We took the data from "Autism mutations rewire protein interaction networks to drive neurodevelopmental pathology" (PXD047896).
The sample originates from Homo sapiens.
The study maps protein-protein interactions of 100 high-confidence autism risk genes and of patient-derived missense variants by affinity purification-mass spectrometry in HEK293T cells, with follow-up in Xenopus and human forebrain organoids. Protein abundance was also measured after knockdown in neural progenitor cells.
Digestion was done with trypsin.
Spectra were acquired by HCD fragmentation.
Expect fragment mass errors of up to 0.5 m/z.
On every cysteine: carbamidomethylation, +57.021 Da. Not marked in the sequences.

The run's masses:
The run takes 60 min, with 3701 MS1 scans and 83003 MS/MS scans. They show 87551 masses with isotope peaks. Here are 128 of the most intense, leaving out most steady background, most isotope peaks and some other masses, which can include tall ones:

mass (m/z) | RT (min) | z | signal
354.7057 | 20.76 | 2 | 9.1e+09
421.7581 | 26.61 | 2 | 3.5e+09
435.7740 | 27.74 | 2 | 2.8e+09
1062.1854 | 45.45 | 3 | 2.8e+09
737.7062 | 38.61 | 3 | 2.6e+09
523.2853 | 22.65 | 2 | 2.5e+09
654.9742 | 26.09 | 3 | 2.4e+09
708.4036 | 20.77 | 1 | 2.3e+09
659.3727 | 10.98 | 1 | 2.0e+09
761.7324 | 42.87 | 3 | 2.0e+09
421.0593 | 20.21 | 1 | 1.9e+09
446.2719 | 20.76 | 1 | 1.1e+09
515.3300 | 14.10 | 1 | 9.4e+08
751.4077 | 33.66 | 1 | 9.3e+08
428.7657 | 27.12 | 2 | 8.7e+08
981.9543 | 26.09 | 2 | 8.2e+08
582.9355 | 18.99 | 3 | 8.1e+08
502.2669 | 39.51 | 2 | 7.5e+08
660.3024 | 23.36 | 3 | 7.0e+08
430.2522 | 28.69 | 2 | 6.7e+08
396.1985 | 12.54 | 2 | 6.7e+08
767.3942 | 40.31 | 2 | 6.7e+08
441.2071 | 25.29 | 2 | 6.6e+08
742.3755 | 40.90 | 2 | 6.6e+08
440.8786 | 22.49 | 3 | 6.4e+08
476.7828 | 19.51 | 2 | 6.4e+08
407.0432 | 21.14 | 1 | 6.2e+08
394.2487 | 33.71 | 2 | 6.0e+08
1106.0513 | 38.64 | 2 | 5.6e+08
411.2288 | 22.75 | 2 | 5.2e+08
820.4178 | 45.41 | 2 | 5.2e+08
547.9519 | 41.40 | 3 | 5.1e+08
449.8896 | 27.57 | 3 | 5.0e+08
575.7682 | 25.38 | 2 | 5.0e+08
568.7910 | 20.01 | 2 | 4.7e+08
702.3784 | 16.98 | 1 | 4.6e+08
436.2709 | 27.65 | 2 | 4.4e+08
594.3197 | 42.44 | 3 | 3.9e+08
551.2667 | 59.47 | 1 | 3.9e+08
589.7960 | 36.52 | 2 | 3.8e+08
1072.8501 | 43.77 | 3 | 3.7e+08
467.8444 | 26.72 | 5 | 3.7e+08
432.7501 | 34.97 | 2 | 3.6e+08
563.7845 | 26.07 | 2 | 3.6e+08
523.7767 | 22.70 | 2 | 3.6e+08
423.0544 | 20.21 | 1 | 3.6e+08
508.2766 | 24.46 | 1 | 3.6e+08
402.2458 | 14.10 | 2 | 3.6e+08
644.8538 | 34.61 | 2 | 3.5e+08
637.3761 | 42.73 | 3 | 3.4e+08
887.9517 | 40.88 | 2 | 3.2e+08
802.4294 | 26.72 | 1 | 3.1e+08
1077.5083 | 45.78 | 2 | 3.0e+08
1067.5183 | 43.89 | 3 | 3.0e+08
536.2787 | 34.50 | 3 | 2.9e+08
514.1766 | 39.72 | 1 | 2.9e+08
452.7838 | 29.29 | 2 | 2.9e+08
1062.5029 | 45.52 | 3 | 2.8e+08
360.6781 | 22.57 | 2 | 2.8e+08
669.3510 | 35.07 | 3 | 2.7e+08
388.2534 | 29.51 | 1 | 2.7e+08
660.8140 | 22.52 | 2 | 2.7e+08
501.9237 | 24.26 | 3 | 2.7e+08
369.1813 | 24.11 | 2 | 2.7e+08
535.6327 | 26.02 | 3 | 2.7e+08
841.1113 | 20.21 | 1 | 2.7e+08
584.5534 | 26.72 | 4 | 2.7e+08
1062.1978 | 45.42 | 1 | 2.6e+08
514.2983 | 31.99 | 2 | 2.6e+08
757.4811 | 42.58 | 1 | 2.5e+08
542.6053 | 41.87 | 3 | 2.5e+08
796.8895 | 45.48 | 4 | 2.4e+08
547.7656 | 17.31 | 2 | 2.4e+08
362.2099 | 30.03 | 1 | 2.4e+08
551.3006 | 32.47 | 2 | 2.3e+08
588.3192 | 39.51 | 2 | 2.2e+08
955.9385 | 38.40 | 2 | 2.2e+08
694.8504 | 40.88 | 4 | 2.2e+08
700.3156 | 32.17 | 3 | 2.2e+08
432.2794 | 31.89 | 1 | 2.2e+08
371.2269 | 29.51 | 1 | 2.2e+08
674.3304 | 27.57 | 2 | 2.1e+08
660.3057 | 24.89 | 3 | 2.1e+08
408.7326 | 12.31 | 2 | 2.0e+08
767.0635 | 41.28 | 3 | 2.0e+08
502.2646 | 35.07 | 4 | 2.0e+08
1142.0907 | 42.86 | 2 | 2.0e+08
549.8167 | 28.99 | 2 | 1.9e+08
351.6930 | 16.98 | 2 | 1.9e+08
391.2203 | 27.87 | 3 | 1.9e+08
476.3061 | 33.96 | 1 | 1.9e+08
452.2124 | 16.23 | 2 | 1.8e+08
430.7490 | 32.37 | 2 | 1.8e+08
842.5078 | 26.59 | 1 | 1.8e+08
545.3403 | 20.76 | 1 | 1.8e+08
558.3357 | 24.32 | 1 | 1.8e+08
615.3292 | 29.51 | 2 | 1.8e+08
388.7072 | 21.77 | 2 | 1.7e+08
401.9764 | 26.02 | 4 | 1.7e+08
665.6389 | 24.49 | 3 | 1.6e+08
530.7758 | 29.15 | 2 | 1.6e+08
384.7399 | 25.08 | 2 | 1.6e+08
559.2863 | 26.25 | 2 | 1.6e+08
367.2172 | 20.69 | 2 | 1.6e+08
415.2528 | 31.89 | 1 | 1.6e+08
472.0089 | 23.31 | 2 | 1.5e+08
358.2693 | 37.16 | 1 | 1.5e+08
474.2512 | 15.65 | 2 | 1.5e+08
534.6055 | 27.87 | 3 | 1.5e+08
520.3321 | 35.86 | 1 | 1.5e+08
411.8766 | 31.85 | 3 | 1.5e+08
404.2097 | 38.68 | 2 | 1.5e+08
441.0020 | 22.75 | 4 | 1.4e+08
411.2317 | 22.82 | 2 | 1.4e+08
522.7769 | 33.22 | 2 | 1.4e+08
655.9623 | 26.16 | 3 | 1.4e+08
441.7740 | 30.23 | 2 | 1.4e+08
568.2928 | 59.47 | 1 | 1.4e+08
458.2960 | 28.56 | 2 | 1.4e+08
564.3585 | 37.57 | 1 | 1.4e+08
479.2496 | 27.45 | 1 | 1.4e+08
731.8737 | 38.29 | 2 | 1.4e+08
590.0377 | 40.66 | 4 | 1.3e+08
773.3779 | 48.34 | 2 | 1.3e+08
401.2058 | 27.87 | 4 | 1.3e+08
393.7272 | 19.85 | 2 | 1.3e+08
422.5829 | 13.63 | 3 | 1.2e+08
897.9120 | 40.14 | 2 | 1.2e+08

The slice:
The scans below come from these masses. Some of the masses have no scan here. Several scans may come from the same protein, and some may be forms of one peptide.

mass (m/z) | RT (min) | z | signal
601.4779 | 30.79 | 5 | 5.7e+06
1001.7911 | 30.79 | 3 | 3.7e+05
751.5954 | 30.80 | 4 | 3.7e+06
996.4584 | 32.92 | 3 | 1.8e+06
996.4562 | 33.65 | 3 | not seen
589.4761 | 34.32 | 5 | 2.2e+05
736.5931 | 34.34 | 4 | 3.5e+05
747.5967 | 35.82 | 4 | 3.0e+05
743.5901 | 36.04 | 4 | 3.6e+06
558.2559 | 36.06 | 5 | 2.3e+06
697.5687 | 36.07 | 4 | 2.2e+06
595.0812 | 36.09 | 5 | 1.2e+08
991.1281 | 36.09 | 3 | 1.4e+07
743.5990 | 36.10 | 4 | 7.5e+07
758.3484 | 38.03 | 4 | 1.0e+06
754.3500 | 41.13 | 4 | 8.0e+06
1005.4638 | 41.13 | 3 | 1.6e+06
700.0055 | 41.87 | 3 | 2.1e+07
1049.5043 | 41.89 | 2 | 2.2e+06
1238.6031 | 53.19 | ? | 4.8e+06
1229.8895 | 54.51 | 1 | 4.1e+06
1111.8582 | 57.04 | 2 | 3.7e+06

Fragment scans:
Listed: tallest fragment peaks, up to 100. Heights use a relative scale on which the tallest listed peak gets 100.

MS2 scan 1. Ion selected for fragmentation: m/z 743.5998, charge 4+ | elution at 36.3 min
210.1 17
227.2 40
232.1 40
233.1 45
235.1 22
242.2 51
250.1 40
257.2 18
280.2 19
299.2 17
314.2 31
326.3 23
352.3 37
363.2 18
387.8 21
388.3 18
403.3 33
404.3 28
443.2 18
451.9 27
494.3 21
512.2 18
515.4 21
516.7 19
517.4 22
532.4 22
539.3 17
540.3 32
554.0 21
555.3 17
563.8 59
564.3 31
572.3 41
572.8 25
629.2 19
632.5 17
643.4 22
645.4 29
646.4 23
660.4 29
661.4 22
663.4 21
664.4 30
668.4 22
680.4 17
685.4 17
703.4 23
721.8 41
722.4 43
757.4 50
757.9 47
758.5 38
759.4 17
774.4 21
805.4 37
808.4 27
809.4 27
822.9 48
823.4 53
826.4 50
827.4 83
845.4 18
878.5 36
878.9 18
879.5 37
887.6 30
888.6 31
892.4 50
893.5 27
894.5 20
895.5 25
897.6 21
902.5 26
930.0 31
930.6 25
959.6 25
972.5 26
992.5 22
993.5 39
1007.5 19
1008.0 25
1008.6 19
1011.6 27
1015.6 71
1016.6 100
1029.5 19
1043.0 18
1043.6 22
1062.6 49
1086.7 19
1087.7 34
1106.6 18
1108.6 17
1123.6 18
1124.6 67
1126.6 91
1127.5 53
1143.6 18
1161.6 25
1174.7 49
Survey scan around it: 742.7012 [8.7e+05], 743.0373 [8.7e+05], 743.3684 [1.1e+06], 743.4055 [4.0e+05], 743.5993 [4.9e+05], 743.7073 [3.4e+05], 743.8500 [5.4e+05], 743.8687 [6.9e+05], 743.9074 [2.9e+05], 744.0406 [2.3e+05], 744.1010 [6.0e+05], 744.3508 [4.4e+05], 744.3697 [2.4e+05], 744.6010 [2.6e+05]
Peptide candidates:
1. LAPSFSFHAAGLQMAGQMPHSHQYSDR (99%)
From: Dual specificity tyrosine-phosphorylation-regulated kinase 1A (DYRK1A, Q13627)
Annotation:
1126.6	y9
1127.5	y9+i
892.4	y7
757.4	y13²⁺
822.9	y14²⁺
805.4	y6
540.3	y4
930.0	y25³⁺
664.4	b13²⁺
893.5	y7+i
1011.6	b10-H2O or y8-H2O
668.4	y5
515.4	b10²⁺ or y8²⁺
1029.5	y8 or b10
1086.7	b11
1007.5	y18²⁺
1043.0	y19²⁺

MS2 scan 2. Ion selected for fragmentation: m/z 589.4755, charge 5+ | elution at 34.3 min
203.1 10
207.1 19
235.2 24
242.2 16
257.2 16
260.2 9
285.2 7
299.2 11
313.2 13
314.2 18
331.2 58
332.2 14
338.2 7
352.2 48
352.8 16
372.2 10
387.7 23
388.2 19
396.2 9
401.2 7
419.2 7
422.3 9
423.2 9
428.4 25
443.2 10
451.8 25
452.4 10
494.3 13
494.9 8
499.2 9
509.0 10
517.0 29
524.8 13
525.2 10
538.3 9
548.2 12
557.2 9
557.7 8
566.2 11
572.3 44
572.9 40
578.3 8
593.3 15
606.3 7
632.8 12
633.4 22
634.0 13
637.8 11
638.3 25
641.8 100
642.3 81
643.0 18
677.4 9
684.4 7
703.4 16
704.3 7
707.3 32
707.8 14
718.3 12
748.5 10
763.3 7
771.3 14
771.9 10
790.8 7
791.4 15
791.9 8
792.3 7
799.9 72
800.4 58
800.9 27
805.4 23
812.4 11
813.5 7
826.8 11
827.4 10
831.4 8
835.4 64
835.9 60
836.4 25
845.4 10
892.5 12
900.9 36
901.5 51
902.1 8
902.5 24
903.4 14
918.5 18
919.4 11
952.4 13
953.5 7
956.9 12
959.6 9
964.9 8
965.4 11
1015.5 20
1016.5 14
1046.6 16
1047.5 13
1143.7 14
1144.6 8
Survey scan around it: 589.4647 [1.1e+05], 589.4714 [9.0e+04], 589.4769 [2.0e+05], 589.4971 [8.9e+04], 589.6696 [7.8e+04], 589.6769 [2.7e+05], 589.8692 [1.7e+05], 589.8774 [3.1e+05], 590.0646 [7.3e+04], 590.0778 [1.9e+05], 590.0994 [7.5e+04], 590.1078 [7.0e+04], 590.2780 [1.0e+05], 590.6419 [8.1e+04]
Peptide candidates:
1. PSFSFHAAGLQMAGQMPHSHQYSDRR (99%)
From: Dual specificity tyrosine-phosphorylation-regulated kinase 1A (DYRK1A, Q13627)
Annotation:
641.8	y10²⁺
799.9	y13²⁺
835.4	y14²⁺
331.2	y2
352.2	b6²⁺
572.3	b11²⁺
900.9	y15²⁺
707.3	y11²⁺ or b20³⁺
451.8	b9²⁺
387.7	b7²⁺
1015.5	b10
314.2	b3-H2O or y2-NH3
703.4	b6
1016.5	b10+i
1143.7	b11
313.2	y2-H2O
548.2	b5-H2O
566.2	b5
845.4	b8
423.2	b8²⁺
1144.6	b11+i
964.9	y16²⁺
831.4	b16²⁺
401.2	b4-H2O
419.2	b4
704.3	b6+i
790.8	y13-H2O²⁺

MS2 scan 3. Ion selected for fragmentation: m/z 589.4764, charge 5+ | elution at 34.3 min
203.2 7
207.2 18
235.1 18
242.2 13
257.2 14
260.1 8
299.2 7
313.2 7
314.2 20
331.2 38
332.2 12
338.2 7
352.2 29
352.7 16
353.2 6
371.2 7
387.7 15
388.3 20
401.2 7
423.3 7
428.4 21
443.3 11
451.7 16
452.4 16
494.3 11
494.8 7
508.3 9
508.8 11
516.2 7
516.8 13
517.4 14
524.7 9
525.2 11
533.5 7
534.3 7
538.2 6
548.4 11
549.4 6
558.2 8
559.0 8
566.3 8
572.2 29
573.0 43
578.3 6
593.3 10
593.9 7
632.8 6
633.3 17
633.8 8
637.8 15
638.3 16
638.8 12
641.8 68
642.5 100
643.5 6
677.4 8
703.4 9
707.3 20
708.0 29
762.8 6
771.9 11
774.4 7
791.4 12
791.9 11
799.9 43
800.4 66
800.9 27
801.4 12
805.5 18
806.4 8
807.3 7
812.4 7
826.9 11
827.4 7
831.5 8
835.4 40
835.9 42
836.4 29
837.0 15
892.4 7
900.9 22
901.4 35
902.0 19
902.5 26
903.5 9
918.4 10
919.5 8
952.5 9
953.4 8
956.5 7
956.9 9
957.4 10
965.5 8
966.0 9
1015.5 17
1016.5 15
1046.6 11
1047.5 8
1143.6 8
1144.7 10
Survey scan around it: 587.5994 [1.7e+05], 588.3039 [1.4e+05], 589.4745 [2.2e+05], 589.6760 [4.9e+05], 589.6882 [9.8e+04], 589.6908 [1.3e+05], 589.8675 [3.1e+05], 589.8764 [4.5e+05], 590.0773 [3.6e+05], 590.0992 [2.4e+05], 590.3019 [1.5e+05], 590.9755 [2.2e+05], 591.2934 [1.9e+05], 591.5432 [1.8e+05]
The same precursor as scan 2 and at about the same time. The peaks in common include that scan's b10, b11, b16²⁺, y2, y10²⁺, y13²⁺, y14²⁺ and y15²⁺.
Peptide candidates:
1. PSFSFHAAGLQMAGQMPHSHQYSDRR (99%)
From: Dual specificity tyrosine-phosphorylation-regulated kinase 1A (DYRK1A, Q13627)
Annotation:
641.8	y10²⁺
799.9	y13²⁺
835.4	y14²⁺
331.2	y2
352.2	b6²⁺
900.9	y15²⁺
314.2	b3-H2O or y2-NH3
1015.5	b10
451.7	b9²⁺
387.7	b7²⁺
637.8	b12²⁺ or y16-H2O³⁺
548.4	b5-H2O
703.4	b6
508.3	b10²⁺
566.3	b5
831.5	b16²⁺
1143.6	b11
401.2	b4-H2O
423.3	b8²⁺
516.2	y4-NH3
313.2	y2-H2O
774.4	b7

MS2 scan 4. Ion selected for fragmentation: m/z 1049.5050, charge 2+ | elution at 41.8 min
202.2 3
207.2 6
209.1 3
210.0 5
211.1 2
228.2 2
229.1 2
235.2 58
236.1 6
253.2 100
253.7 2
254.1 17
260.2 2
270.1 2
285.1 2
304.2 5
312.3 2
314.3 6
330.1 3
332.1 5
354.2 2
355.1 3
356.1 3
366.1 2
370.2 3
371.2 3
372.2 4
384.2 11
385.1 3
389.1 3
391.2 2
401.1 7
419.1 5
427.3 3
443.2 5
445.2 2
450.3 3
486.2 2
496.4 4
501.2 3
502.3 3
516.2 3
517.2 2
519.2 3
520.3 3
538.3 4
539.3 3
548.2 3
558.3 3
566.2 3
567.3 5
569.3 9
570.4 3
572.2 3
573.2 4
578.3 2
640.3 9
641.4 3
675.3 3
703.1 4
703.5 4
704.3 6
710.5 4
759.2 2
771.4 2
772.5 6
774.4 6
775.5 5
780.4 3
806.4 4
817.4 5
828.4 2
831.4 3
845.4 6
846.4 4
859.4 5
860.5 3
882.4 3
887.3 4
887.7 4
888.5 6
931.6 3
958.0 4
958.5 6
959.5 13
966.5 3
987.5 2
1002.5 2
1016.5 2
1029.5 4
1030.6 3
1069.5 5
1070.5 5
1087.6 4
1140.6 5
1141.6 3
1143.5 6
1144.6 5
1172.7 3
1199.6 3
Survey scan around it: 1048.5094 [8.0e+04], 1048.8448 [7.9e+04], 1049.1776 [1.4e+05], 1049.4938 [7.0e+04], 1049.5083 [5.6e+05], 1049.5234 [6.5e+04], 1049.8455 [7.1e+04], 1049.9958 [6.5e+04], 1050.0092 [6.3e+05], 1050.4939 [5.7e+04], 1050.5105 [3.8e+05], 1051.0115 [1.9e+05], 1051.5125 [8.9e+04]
Peptide candidates:
1. LAPSFSFHAAGLQMAGQMPH (99%)
From: Dual specificity tyrosine-phosphorylation-regulated kinase 1A (DYRK1A, Q13627)
Annotation:
253.2	y2
235.2	y2-H2O
384.2	y3
569.3	y5
640.3	y6
958.5	b9
1069.5	y10
1140.6	y11
1029.5	b10
1141.6	y11+i
385.1	y3+i
641.4	y6+i
882.4	y8-NH3
570.4	y5+i
1199.6	b12
771.4	y7

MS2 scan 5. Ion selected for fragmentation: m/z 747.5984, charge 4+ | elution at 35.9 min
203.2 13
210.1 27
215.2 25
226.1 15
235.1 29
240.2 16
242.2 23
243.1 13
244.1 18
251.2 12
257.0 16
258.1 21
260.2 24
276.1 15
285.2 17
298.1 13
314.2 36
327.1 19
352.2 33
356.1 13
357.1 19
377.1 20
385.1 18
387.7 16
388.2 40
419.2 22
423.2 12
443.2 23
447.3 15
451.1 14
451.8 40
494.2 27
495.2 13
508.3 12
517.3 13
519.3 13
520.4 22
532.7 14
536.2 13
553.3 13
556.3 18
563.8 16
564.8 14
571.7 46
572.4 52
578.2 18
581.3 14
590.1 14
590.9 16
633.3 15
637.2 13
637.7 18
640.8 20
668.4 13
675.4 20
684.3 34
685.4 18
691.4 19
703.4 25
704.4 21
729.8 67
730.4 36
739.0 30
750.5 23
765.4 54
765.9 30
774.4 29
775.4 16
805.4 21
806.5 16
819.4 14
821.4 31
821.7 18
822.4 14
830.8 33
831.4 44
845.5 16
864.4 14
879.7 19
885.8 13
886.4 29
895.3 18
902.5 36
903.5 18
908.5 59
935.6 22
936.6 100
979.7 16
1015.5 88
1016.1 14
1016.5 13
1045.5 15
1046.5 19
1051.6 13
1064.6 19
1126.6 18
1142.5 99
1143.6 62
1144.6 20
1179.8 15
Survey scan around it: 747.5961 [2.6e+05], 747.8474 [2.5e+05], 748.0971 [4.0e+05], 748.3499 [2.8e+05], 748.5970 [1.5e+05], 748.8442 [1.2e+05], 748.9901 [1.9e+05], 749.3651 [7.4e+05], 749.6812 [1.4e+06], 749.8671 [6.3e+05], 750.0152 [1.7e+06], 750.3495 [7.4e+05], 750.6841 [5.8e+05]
Relative to scan 1, the neutral mass is about 15.99 Da heavier. The peaks in common include that scan's y5, y6 and y9. Shifted by that mass, divided by the ion's charge: scan 1's y14²⁺ to 830.8, y18²⁺ to 1015.5.
Peptide candidates:
1. LAPSFSFHAAGLQMAGQM[Oxidation]PHSHQYSDR (70%)
2. LAPSFSFHAAGLQMAGQMPHSH[Oxidation]QYSDR (20%)
Localization is not certain.
From: Dual specificity tyrosine-phosphorylation-regulated kinase 1A (DYRK1A, Q13627)
Annotation, taking the likeliest candidate:
1015.5	y18²⁺
729.8	b14²⁺
765.4	y13²⁺ or b15²⁺
830.8	y14²⁺
750.5	b7
805.4	y6
377.1	y3
1126.6	y9
668.4	y5

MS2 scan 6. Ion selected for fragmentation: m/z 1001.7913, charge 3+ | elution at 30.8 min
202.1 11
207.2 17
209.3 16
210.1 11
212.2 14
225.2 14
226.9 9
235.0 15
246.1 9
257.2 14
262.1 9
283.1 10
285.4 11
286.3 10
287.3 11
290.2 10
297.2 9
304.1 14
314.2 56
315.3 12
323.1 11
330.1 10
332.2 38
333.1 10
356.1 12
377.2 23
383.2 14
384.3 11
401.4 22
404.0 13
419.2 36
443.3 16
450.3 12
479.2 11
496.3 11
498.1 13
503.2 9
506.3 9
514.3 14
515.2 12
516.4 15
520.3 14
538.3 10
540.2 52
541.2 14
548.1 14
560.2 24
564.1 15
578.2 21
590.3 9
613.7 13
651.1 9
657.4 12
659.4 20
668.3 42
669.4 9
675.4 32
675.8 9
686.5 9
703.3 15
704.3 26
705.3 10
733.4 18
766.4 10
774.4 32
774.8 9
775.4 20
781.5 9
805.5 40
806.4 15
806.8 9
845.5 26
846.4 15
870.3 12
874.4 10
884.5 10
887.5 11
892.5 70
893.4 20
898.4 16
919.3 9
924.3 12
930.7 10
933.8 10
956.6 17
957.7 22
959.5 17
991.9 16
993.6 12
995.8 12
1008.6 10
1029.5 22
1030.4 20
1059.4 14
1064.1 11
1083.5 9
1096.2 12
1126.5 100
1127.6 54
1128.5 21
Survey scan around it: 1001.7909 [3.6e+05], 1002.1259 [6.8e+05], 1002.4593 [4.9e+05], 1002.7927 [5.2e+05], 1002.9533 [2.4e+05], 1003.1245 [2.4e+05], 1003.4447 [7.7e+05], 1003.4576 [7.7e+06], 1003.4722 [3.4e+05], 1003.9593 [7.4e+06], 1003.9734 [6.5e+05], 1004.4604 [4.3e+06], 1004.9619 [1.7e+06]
Relative to scan 1, the neutral mass is about 31.98 Da heavier. The peaks in common include that scan's y4, y5, y6, y7 and y9.
Peptide candidates:
1. LAPSFSFHAAGLQM[Oxidation]AGQM[Oxidation]PHSHQYSDR (90%)
From: Dual specificity tyrosine-phosphorylation-regulated kinase 1A (DYRK1A, Q13627)
Annotation:
1126.5	y9
892.5	y7
540.2	y4
668.3	y5
805.5	y6
377.2	y3
1029.5	y8 or b10
893.4	y7+i
959.5	y16²⁺
806.4	y6+i
541.2	y4+i
887.5	b8
290.2	y2
874.4	y7-H2O
669.4	y5+i

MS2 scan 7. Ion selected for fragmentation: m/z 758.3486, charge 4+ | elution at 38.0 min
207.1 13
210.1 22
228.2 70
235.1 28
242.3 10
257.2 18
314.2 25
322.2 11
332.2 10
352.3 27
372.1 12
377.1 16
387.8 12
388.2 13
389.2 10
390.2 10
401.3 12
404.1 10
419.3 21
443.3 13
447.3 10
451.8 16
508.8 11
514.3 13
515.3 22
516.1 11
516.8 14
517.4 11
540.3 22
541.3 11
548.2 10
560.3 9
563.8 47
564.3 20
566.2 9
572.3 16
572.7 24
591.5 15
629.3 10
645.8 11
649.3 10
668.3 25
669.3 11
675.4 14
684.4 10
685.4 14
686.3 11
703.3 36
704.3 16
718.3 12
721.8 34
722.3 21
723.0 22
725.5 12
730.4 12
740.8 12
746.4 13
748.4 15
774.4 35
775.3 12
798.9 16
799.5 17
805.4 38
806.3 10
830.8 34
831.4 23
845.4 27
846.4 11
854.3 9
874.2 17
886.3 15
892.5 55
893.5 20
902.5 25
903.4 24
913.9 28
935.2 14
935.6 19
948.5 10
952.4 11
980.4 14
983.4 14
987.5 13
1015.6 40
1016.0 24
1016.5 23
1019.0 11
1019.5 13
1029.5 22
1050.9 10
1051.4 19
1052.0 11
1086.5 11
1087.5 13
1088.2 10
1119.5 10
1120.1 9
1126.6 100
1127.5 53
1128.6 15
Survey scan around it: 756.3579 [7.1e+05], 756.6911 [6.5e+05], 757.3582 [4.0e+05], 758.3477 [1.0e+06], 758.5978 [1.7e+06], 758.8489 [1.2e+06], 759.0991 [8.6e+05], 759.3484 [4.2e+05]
Against scan 6, the neutral mass is about 27.01 Da heavier. Shared peaks include scan 6's y4, y5, y6, y7 and y9.
Peptide candidates:
1. [Carbamyl]-LAPSFSFHAAGLQM[Oxidation]AGQMPHSHQYSDR (70%)
From: Dual specificity tyrosine-phosphorylation-regulated kinase 1A (DYRK1A, Q13627), if the peptide is right
Annotation:
1126.6	y9
228.2	b2
892.5	y7
1127.5	y9+i
563.8	y9²⁺
1015.6	y18²⁺
805.4	y6
830.8	y14²⁺
721.8	y12²⁺
668.3	y5
1029.5	y8
540.3	y4
893.5	y7+i
669.3	y5+i
1119.5	y20²⁺
806.3	y6+i

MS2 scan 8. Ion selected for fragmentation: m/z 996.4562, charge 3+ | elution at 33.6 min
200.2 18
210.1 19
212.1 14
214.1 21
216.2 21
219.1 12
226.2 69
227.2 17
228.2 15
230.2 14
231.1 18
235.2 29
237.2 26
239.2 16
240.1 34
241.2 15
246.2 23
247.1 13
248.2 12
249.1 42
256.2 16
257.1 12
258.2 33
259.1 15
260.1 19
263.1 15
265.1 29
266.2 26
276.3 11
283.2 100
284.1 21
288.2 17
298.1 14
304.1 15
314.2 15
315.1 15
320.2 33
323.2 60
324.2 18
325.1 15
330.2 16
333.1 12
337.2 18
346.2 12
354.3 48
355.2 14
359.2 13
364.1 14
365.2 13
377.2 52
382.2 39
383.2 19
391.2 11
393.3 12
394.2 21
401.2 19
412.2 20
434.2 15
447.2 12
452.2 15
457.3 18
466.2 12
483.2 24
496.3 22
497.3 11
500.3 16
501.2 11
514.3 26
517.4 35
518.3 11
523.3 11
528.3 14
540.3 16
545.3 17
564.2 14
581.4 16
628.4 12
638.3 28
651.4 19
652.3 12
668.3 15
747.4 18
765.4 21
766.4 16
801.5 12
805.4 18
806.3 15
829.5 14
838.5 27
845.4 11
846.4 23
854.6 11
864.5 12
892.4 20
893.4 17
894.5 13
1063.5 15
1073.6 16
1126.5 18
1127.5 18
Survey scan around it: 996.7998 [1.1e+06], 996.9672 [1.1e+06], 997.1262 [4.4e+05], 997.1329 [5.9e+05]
Against scan 6, the neutral mass is about 16.01 Da lighter. Shared peaks include that scan's y3, y4, y5, y6, y7 and y9.
Peptide candidates:
1. LAPSFSFHAAGLQMAGQM[Oxidation]PHSHQYSDR (65%)
2. LAPSFSFHAAGLQM[Oxidation]AGQMPHSHQYSDR (25%)
Localization is not certain.
From: Dual specificity tyrosine-phosphorylation-regulated kinase 1A (DYRK1A, Q13627)
Annotation, taking the likeliest candidate:
377.2	y3
765.4	y13²⁺ or b15²⁺
892.4	y7
1126.5	y9
805.4	y6
540.3	y4
668.3	y5

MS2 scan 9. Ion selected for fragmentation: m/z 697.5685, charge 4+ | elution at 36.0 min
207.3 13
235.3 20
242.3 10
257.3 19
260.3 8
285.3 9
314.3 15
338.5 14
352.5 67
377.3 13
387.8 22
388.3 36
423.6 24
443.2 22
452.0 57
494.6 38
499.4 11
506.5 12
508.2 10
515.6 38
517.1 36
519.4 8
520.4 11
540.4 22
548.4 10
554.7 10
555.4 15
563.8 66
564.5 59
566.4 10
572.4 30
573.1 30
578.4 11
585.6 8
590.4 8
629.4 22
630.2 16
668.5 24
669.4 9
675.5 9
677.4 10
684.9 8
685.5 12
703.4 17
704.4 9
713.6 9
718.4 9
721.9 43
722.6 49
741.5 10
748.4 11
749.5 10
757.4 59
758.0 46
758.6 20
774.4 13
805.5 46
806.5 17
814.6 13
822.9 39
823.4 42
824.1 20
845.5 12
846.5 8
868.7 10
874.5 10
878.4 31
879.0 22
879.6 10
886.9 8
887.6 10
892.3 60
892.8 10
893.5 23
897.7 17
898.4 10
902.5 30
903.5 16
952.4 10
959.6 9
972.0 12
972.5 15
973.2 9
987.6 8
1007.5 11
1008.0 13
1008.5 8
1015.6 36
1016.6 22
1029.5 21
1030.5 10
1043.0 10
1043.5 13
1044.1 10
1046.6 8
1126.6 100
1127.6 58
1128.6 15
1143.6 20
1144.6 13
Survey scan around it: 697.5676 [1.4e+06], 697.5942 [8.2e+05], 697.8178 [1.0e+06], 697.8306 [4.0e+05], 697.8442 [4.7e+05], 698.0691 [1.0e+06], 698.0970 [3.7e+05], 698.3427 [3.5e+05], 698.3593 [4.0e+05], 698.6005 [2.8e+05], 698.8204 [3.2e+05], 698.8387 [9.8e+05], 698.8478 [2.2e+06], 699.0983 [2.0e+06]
Compared with scan 2, this peptide measures about 156.10 Da lighter. Recurring here: scan 2's b6, b6²⁺, b7²⁺, b8, b9²⁺, b10, b11 and b11²⁺. Shifted by that mass, divided by the ion's charge: that scan's y13²⁺ to 721.9 (y12²⁺ here), y14²⁺ to 757.4 (y13²⁺ here), y15²⁺ to 822.9 (y14²⁺ here), y16²⁺ to 886.9 (y15²⁺ here).
Peptide candidates:
1. PSFSFHAAGLQMAGQMPHSHQYSDR (99%)
From: Dual specificity tyrosine-phosphorylation-regulated kinase 1A (DYRK1A, Q13627)
Annotation:
1126.6	y9
352.5	b6²⁺
892.3	y7
757.4	y13²⁺
1127.6	y9+i
452.0	b9²⁺
805.5	y6
721.9	y12²⁺
822.9	y14²⁺
1015.6	b10
902.5	b9
572.4	b11²⁺
668.5	y5
540.4	y4
1016.6	b10+i
387.8	b7²⁺
1029.5	y8
1143.6	b11
806.5	y6+i
703.4	b6
903.5	b9+i
314.3	b3-H2O
774.4	b7
1144.6	b11+i
377.3	y3
972.0	y17²⁺
845.5	b8
1007.5	y18²⁺
1030.5	y8+i
548.4	b5-H2O
1043.0	y19²⁺
566.4	b5
704.4	b6+i
669.4	y5+i
987.6	a10
846.5	b8+i
886.9	y15²⁺

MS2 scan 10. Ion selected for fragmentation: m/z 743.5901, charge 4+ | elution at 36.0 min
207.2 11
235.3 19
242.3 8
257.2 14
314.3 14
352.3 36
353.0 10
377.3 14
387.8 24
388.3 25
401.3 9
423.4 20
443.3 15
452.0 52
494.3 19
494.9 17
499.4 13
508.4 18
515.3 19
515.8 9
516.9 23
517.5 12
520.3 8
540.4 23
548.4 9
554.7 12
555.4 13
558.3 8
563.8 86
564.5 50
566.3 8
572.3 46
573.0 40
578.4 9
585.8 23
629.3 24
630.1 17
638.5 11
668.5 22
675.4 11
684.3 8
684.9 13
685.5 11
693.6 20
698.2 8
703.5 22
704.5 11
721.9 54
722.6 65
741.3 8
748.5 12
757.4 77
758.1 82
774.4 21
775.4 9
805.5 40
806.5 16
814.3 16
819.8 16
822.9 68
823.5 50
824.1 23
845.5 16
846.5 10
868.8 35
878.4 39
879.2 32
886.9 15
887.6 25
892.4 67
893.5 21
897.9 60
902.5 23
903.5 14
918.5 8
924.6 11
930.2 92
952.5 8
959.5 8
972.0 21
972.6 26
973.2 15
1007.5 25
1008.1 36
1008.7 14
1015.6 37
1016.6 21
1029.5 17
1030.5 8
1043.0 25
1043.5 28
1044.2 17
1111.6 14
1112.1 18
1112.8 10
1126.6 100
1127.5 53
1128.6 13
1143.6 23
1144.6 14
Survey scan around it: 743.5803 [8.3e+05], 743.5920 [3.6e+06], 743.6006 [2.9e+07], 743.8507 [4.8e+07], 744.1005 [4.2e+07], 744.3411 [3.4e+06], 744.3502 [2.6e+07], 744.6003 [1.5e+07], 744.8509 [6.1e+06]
The same precursor as scan 1 and at about the same time. Recurring here: that scan's y6, y7, y9, y13²⁺, y14²⁺, y18²⁺, y19²⁺ and y25³⁺.
Peptide candidates:
1. LAPSFSFHAAGLQMAGQMPHSHQYSDR (90%)
From: Dual specificity tyrosine-phosphorylation-regulated kinase 1A (DYRK1A, Q13627)
Annotation:
1126.6	y9
930.2	y25³⁺
563.8	y9²⁺
757.4	y13²⁺
822.9	y14²⁺
892.4	y7
897.9	y24³⁺
1127.5	y9+i
805.5	y6
868.8	y23³⁺
1043.0	y19²⁺
1007.5	y18²⁺
540.4	y4
668.5	y5
972.0	y17²⁺ or b19²⁺
893.5	y7+i
1029.5	y8 or b10
806.5	y6+i
886.9	y15²⁺
377.3	y3
1111.6	y20²⁺
741.3	y20³⁺
684.3	y11-H2O²⁺

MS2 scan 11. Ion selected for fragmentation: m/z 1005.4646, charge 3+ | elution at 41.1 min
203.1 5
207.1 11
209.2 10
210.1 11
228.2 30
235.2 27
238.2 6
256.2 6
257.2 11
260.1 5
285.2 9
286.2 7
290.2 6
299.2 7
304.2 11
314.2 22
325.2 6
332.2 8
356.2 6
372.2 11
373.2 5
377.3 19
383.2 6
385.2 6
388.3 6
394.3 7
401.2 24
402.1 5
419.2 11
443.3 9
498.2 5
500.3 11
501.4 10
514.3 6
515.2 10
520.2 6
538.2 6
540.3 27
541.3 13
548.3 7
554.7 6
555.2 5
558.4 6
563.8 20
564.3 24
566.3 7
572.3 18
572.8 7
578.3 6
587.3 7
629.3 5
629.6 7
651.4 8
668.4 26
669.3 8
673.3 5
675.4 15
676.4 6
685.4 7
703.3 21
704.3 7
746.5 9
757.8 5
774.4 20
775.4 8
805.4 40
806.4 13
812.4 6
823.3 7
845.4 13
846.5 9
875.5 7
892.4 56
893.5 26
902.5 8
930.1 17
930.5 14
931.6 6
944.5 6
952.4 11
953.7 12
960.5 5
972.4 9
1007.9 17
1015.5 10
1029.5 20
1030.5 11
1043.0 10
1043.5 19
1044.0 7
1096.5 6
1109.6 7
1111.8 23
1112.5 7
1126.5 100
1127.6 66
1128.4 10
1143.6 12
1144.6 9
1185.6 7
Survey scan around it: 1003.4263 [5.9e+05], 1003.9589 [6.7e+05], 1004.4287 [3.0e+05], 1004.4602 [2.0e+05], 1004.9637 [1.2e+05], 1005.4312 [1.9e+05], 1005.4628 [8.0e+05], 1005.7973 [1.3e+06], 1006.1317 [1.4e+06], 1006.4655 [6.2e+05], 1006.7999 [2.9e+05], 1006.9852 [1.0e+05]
Compared with scan 1, the neutral mass is about 43.00 Da heavier. The peaks in common include scan 1's y4, y5, y6, y7, y9, y19²⁺ and y25³⁺.
Peptide candidates:
1. [Carbamyl]-LAPSFSFHAAGLQMAGQMPHSHQYSDR (85%)
From: Dual specificity tyrosine-phosphorylation-regulated kinase 1A (DYRK1A, Q13627)
Annotation:
1126.5	y9
1127.6	y9+i
892.4	y7
805.4	y6
228.2	b2
540.3	y4
668.4	y5
893.5	y7+i
1111.8	y20²⁺
1029.5	y8
563.8	y9²⁺
377.3	y3
930.1	y25³⁺
930.5	b8
806.4	y6+i
541.3	y4+i
1030.5	y8+i
1043.0	y19²⁺
669.3	y5+i
902.5	a8
290.2	y2
931.6	b8+i
325.2	b3

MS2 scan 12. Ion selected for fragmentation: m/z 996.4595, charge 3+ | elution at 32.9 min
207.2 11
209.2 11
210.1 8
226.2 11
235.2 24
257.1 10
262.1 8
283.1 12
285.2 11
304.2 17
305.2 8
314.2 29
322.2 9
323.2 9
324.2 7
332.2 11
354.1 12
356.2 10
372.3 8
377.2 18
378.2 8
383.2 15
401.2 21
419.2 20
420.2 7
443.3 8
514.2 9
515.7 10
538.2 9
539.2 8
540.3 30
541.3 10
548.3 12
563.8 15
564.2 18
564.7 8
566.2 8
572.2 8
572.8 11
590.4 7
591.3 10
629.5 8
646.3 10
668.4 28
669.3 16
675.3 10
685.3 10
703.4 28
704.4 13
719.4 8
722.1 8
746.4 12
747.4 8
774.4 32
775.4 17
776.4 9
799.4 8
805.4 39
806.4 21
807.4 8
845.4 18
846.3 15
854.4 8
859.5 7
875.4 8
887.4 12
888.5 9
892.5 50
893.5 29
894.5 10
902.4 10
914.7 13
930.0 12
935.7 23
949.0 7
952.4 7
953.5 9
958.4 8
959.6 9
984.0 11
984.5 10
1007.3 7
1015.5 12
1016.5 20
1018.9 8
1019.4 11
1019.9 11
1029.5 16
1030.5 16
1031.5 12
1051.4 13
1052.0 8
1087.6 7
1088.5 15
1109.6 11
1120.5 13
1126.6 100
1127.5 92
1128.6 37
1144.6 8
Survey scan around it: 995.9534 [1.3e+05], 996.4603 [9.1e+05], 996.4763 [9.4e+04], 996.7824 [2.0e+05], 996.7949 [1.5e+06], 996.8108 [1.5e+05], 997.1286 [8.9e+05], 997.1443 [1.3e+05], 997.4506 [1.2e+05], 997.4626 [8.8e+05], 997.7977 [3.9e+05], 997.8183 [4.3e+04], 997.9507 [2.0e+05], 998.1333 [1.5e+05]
Relative to scan 6, this peptide measures about 16.00 Da lighter. The peaks in common include scan 6's b8, y3, y4, y5, y6, y7 and y9.
Peptide candidates:
1. LAPSFSFHAAGLQM[Oxidation]AGQMPHSHQYSDR (80%)
2. LAPSFSFHAAGLQMAGQM[Oxidation]PHSHQYSDR (10%)
Localization is not certain.
From: Dual specificity tyrosine-phosphorylation-regulated kinase 1A (DYRK1A, Q13627)
Annotation, taking the likeliest candidate:
1126.6	y9
892.5	y7
805.4	y6
774.4	b22³⁺
540.3	y4
893.5	y7+i
668.4	y5
806.4	y6+i
377.2	y3
1029.5	y8 or b10
1015.5	y18²⁺
887.4	b8
541.3	y4+i
888.5	b8+i
875.4	y7-NH3
958.4	b9
629.5	y10²⁺
859.5	a8

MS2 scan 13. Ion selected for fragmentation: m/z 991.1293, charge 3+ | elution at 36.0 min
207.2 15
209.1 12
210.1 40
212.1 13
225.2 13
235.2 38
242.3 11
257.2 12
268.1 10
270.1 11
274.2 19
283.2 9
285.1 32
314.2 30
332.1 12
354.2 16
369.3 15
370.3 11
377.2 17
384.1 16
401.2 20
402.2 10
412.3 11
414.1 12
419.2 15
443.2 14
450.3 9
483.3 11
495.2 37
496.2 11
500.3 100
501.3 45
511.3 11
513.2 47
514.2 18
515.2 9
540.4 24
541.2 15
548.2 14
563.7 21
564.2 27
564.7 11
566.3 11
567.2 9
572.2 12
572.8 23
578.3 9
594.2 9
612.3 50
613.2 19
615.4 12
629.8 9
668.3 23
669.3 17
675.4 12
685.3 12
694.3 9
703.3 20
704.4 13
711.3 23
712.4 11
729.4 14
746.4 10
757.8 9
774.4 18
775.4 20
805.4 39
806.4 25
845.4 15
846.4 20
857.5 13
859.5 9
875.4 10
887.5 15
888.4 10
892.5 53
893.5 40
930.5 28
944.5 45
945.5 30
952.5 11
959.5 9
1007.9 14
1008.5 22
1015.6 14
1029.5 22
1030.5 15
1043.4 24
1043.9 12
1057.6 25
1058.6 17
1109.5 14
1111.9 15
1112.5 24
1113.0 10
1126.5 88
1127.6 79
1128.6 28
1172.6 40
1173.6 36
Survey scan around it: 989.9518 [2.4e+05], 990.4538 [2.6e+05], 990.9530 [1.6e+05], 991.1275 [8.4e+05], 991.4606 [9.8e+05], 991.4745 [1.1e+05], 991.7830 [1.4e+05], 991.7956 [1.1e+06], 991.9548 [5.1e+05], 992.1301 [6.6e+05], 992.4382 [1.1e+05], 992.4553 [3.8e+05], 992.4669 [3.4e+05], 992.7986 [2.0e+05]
Same neutral mass as scan 1, in a different charge state and at about the same time. Recurring here: scan 1's y4, y5, y6, y7, y9 and y19²⁺.
Peptide candidates:
1. LAPSFSFHAAGLQMAGQMPHSHQYSDR (99%)
From: Dual specificity tyrosine-phosphorylation-regulated kinase 1A (DYRK1A, Q13627)
Annotation:
1126.5	y9
1127.6	y9+i
892.5	y7
805.4	y6
806.4	y6+i
540.4	y4
1043.4	y19²⁺
668.3	y5
1029.5	y8 or b10
377.2	y3
369.3	b4
887.5	b8
888.4	b8+i

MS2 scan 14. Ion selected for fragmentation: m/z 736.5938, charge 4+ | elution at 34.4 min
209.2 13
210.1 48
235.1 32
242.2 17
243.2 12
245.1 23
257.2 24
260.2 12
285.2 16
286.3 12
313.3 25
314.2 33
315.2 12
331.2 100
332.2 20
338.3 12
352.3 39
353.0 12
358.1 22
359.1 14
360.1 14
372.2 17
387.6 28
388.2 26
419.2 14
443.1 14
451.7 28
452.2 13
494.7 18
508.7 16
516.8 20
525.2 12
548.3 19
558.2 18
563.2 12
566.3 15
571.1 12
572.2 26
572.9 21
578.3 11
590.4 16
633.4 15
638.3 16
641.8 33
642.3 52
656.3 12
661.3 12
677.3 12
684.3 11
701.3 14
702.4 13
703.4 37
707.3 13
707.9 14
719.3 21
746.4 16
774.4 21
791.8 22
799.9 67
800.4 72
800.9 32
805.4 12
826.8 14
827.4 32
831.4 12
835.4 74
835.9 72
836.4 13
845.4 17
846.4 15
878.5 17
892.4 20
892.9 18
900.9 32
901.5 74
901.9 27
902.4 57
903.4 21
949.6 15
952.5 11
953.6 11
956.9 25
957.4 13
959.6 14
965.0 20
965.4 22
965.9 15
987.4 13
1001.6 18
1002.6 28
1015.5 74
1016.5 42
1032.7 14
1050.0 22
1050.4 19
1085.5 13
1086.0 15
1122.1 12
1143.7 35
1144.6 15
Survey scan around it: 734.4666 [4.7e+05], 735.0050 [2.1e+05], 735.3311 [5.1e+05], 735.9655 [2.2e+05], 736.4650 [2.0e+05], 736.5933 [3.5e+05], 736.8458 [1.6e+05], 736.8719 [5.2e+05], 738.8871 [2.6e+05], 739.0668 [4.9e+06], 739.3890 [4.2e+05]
Same neutral mass as scan 3, at another charge and at about the same time. Shared peaks include scan 3's b10, b11, b16²⁺, y2, y10²⁺, y13²⁺, y14²⁺ and y15²⁺.
Peptide candidates:
1. PSFSFHAAGLQMAGQMPHSHQYSDRR (99%)
From: Dual specificity tyrosine-phosphorylation-regulated kinase 1A (DYRK1A, Q13627)
Annotation:
331.2	y2
835.4	y14²⁺
1015.5	b10
799.9	y13²⁺
1016.5	b10+i
352.3	b6²⁺
703.4	b6
1143.7	b11
641.8	y10²⁺
314.2	b3-H2O or y2-NH3
900.9	y15²⁺
827.4	b8-H2O
451.7	b9²⁺
313.3	y2-H2O
1050.0	y18²⁺
774.4	b7
965.0	y16²⁺
548.3	b5-H2O
845.4	b8
566.3	b5
1144.6	b11+i
419.2	b4
1085.5	y19²⁺
831.4	b16²⁺

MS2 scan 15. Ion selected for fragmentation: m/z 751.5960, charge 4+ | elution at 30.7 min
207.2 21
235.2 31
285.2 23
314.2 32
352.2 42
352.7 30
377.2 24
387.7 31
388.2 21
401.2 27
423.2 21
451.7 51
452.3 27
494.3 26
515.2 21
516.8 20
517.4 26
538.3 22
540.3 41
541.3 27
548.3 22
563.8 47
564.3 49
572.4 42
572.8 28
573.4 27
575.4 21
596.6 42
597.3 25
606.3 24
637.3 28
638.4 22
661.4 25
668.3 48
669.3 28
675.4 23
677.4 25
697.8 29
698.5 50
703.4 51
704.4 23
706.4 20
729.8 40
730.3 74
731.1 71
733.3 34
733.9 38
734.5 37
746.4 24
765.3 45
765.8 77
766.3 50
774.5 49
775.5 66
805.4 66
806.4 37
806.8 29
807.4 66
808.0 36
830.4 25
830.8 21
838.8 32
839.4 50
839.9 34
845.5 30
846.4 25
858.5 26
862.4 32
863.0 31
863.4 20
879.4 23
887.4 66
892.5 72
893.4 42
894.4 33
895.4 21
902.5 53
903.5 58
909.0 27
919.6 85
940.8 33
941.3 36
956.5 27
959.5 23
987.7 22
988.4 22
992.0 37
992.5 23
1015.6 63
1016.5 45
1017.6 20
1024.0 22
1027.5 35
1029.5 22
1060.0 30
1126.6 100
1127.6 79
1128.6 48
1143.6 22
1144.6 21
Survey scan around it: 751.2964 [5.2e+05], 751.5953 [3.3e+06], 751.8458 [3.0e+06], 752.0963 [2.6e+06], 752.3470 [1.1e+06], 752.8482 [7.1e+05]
Same neutral mass as scan 6, in a different charge state and at about the same time. Recurring here: scan 6's y3, y4, y5, y6, y7, y9 and y16²⁺.
Peptide candidates:
1. LAPSFSFHAAGLQM[Oxidation]AGQM[Oxidation]PHSHQYSDR (99%)
From: Dual specificity tyrosine-phosphorylation-regulated kinase 1A (DYRK1A, Q13627)
Annotation:
1126.6	y9
892.5	y7
805.4	y6
668.3	y5
765.3	y13²⁺
893.4	y7+i
540.3	y4
806.4	y6+i
838.8	y14²⁺
377.2	y3
879.4	y23³⁺
959.5	y16²⁺
1029.5	y8
575.4	a6
515.2	y8²⁺ or b10²⁺

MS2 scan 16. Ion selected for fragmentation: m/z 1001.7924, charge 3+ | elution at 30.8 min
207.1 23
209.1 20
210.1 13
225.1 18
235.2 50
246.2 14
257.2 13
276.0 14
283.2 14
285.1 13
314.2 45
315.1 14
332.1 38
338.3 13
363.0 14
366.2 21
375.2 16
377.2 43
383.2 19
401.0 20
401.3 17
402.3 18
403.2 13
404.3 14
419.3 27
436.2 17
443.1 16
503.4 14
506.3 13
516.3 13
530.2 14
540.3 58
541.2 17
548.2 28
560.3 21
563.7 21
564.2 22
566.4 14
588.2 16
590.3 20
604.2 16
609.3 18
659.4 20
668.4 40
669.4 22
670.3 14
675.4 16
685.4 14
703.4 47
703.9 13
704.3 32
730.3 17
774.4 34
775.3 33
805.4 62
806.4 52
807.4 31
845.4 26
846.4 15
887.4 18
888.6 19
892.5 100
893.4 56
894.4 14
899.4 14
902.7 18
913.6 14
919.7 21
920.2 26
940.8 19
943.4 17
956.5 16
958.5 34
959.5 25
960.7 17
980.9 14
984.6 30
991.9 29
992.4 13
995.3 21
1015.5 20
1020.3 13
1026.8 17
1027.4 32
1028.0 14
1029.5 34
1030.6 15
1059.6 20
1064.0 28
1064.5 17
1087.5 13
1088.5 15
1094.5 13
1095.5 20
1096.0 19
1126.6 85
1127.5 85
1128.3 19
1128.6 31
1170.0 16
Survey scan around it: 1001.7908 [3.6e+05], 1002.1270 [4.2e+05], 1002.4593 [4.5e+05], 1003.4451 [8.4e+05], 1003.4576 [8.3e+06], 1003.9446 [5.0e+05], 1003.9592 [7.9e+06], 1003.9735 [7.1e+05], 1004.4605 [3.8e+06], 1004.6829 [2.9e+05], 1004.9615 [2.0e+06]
The same neutral mass as scan 15, in a different charge state and at about the same time. Shared peaks include scan 15's y3, y4, y5, y6, y7, y8 and y9.
Peptide candidates:
1. LAPSFSFHAAGLQM[Oxidation]AGQM[Oxidation]PHSHQYSDR (99%)
From: Dual specificity tyrosine-phosphorylation-regulated kinase 1A (DYRK1A, Q13627)
Annotation:
892.5	y7
1127.5	y20²⁺
1126.6	y9
805.4	y6
540.3	y4
893.4	y7+i
377.2	y3
668.4	y5
958.5	b9
1029.5	y8
669.4	y5+i
887.4	b8
541.2	y4+i
1030.6	y8+i
516.3	b5

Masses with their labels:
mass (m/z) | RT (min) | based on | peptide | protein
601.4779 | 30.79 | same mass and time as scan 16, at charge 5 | LAPSFSFHAAGLQM[Oxidation]AGQM[Oxidation]PHSHQYSDR | DYRK1A
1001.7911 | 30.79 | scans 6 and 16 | LAPSFSFHAAGLQM[Oxidation]AGQM[Oxidation]PHSHQYSDR | DYRK1A
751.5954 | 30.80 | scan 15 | LAPSFSFHAAGLQM[Oxidation]AGQM[Oxidation]PHSHQYSDR | DYRK1A
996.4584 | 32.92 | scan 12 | LAPSFSFHAAGLQM[Oxidation]AGQMPHSHQYSDR (site uncertain) | DYRK1A
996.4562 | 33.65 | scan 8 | LAPSFSFHAAGLQMAGQM[Oxidation]PHSHQYSDR (site uncertain) | DYRK1A
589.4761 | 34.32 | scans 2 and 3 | PSFSFHAAGLQMAGQMPHSHQYSDRR | DYRK1A
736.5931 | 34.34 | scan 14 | PSFSFHAAGLQMAGQMPHSHQYSDRR | DYRK1A
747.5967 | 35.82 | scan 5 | LAPSFSFHAAGLQMAGQM[Oxidation]PHSHQYSDR (site uncertain) | DYRK1A
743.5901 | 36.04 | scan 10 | LAPSFSFHAAGLQMAGQMPHSHQYSDR | DYRK1A
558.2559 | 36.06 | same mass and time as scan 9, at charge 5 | PSFSFHAAGLQMAGQMPHSHQYSDR | DYRK1A
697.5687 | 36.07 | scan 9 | PSFSFHAAGLQMAGQMPHSHQYSDR | DYRK1A
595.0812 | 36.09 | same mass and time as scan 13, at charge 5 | LAPSFSFHAAGLQMAGQMPHSHQYSDR | DYRK1A
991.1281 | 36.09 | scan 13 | LAPSFSFHAAGLQMAGQMPHSHQYSDR | DYRK1A
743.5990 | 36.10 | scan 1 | LAPSFSFHAAGLQMAGQMPHSHQYSDR | DYRK1A
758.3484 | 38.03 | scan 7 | [Carbamyl]-LAPSFSFHAAGLQM[Oxidation]AGQMPHSHQYSDR (uncertain) | DYRK1A, if the peptide is right
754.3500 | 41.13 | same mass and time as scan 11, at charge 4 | [Carbamyl]-LAPSFSFHAAGLQMAGQMPHSHQYSDR | DYRK1A
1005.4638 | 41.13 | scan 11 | [Carbamyl]-LAPSFSFHAAGLQMAGQMPHSHQYSDR | DYRK1A
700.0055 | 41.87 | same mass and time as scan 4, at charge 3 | LAPSFSFHAAGLQMAGQMPH | DYRK1A
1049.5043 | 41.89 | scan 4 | LAPSFSFHAAGLQMAGQMPH | DYRK1A
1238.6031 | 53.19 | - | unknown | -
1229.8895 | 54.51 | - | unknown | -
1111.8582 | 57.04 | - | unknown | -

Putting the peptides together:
- Scans 1, 2, 3, 4, 5, 6, 8, 9, 10, 11, 12, 13, 14, 15 and 16: 4 peptides of Dual specificity tyrosine-phosphorylation-regulated kinase 1A (DYRK1A, Q13627). These scans cover residues 17-44 of its 763 residues. Scan 7 may belong here too.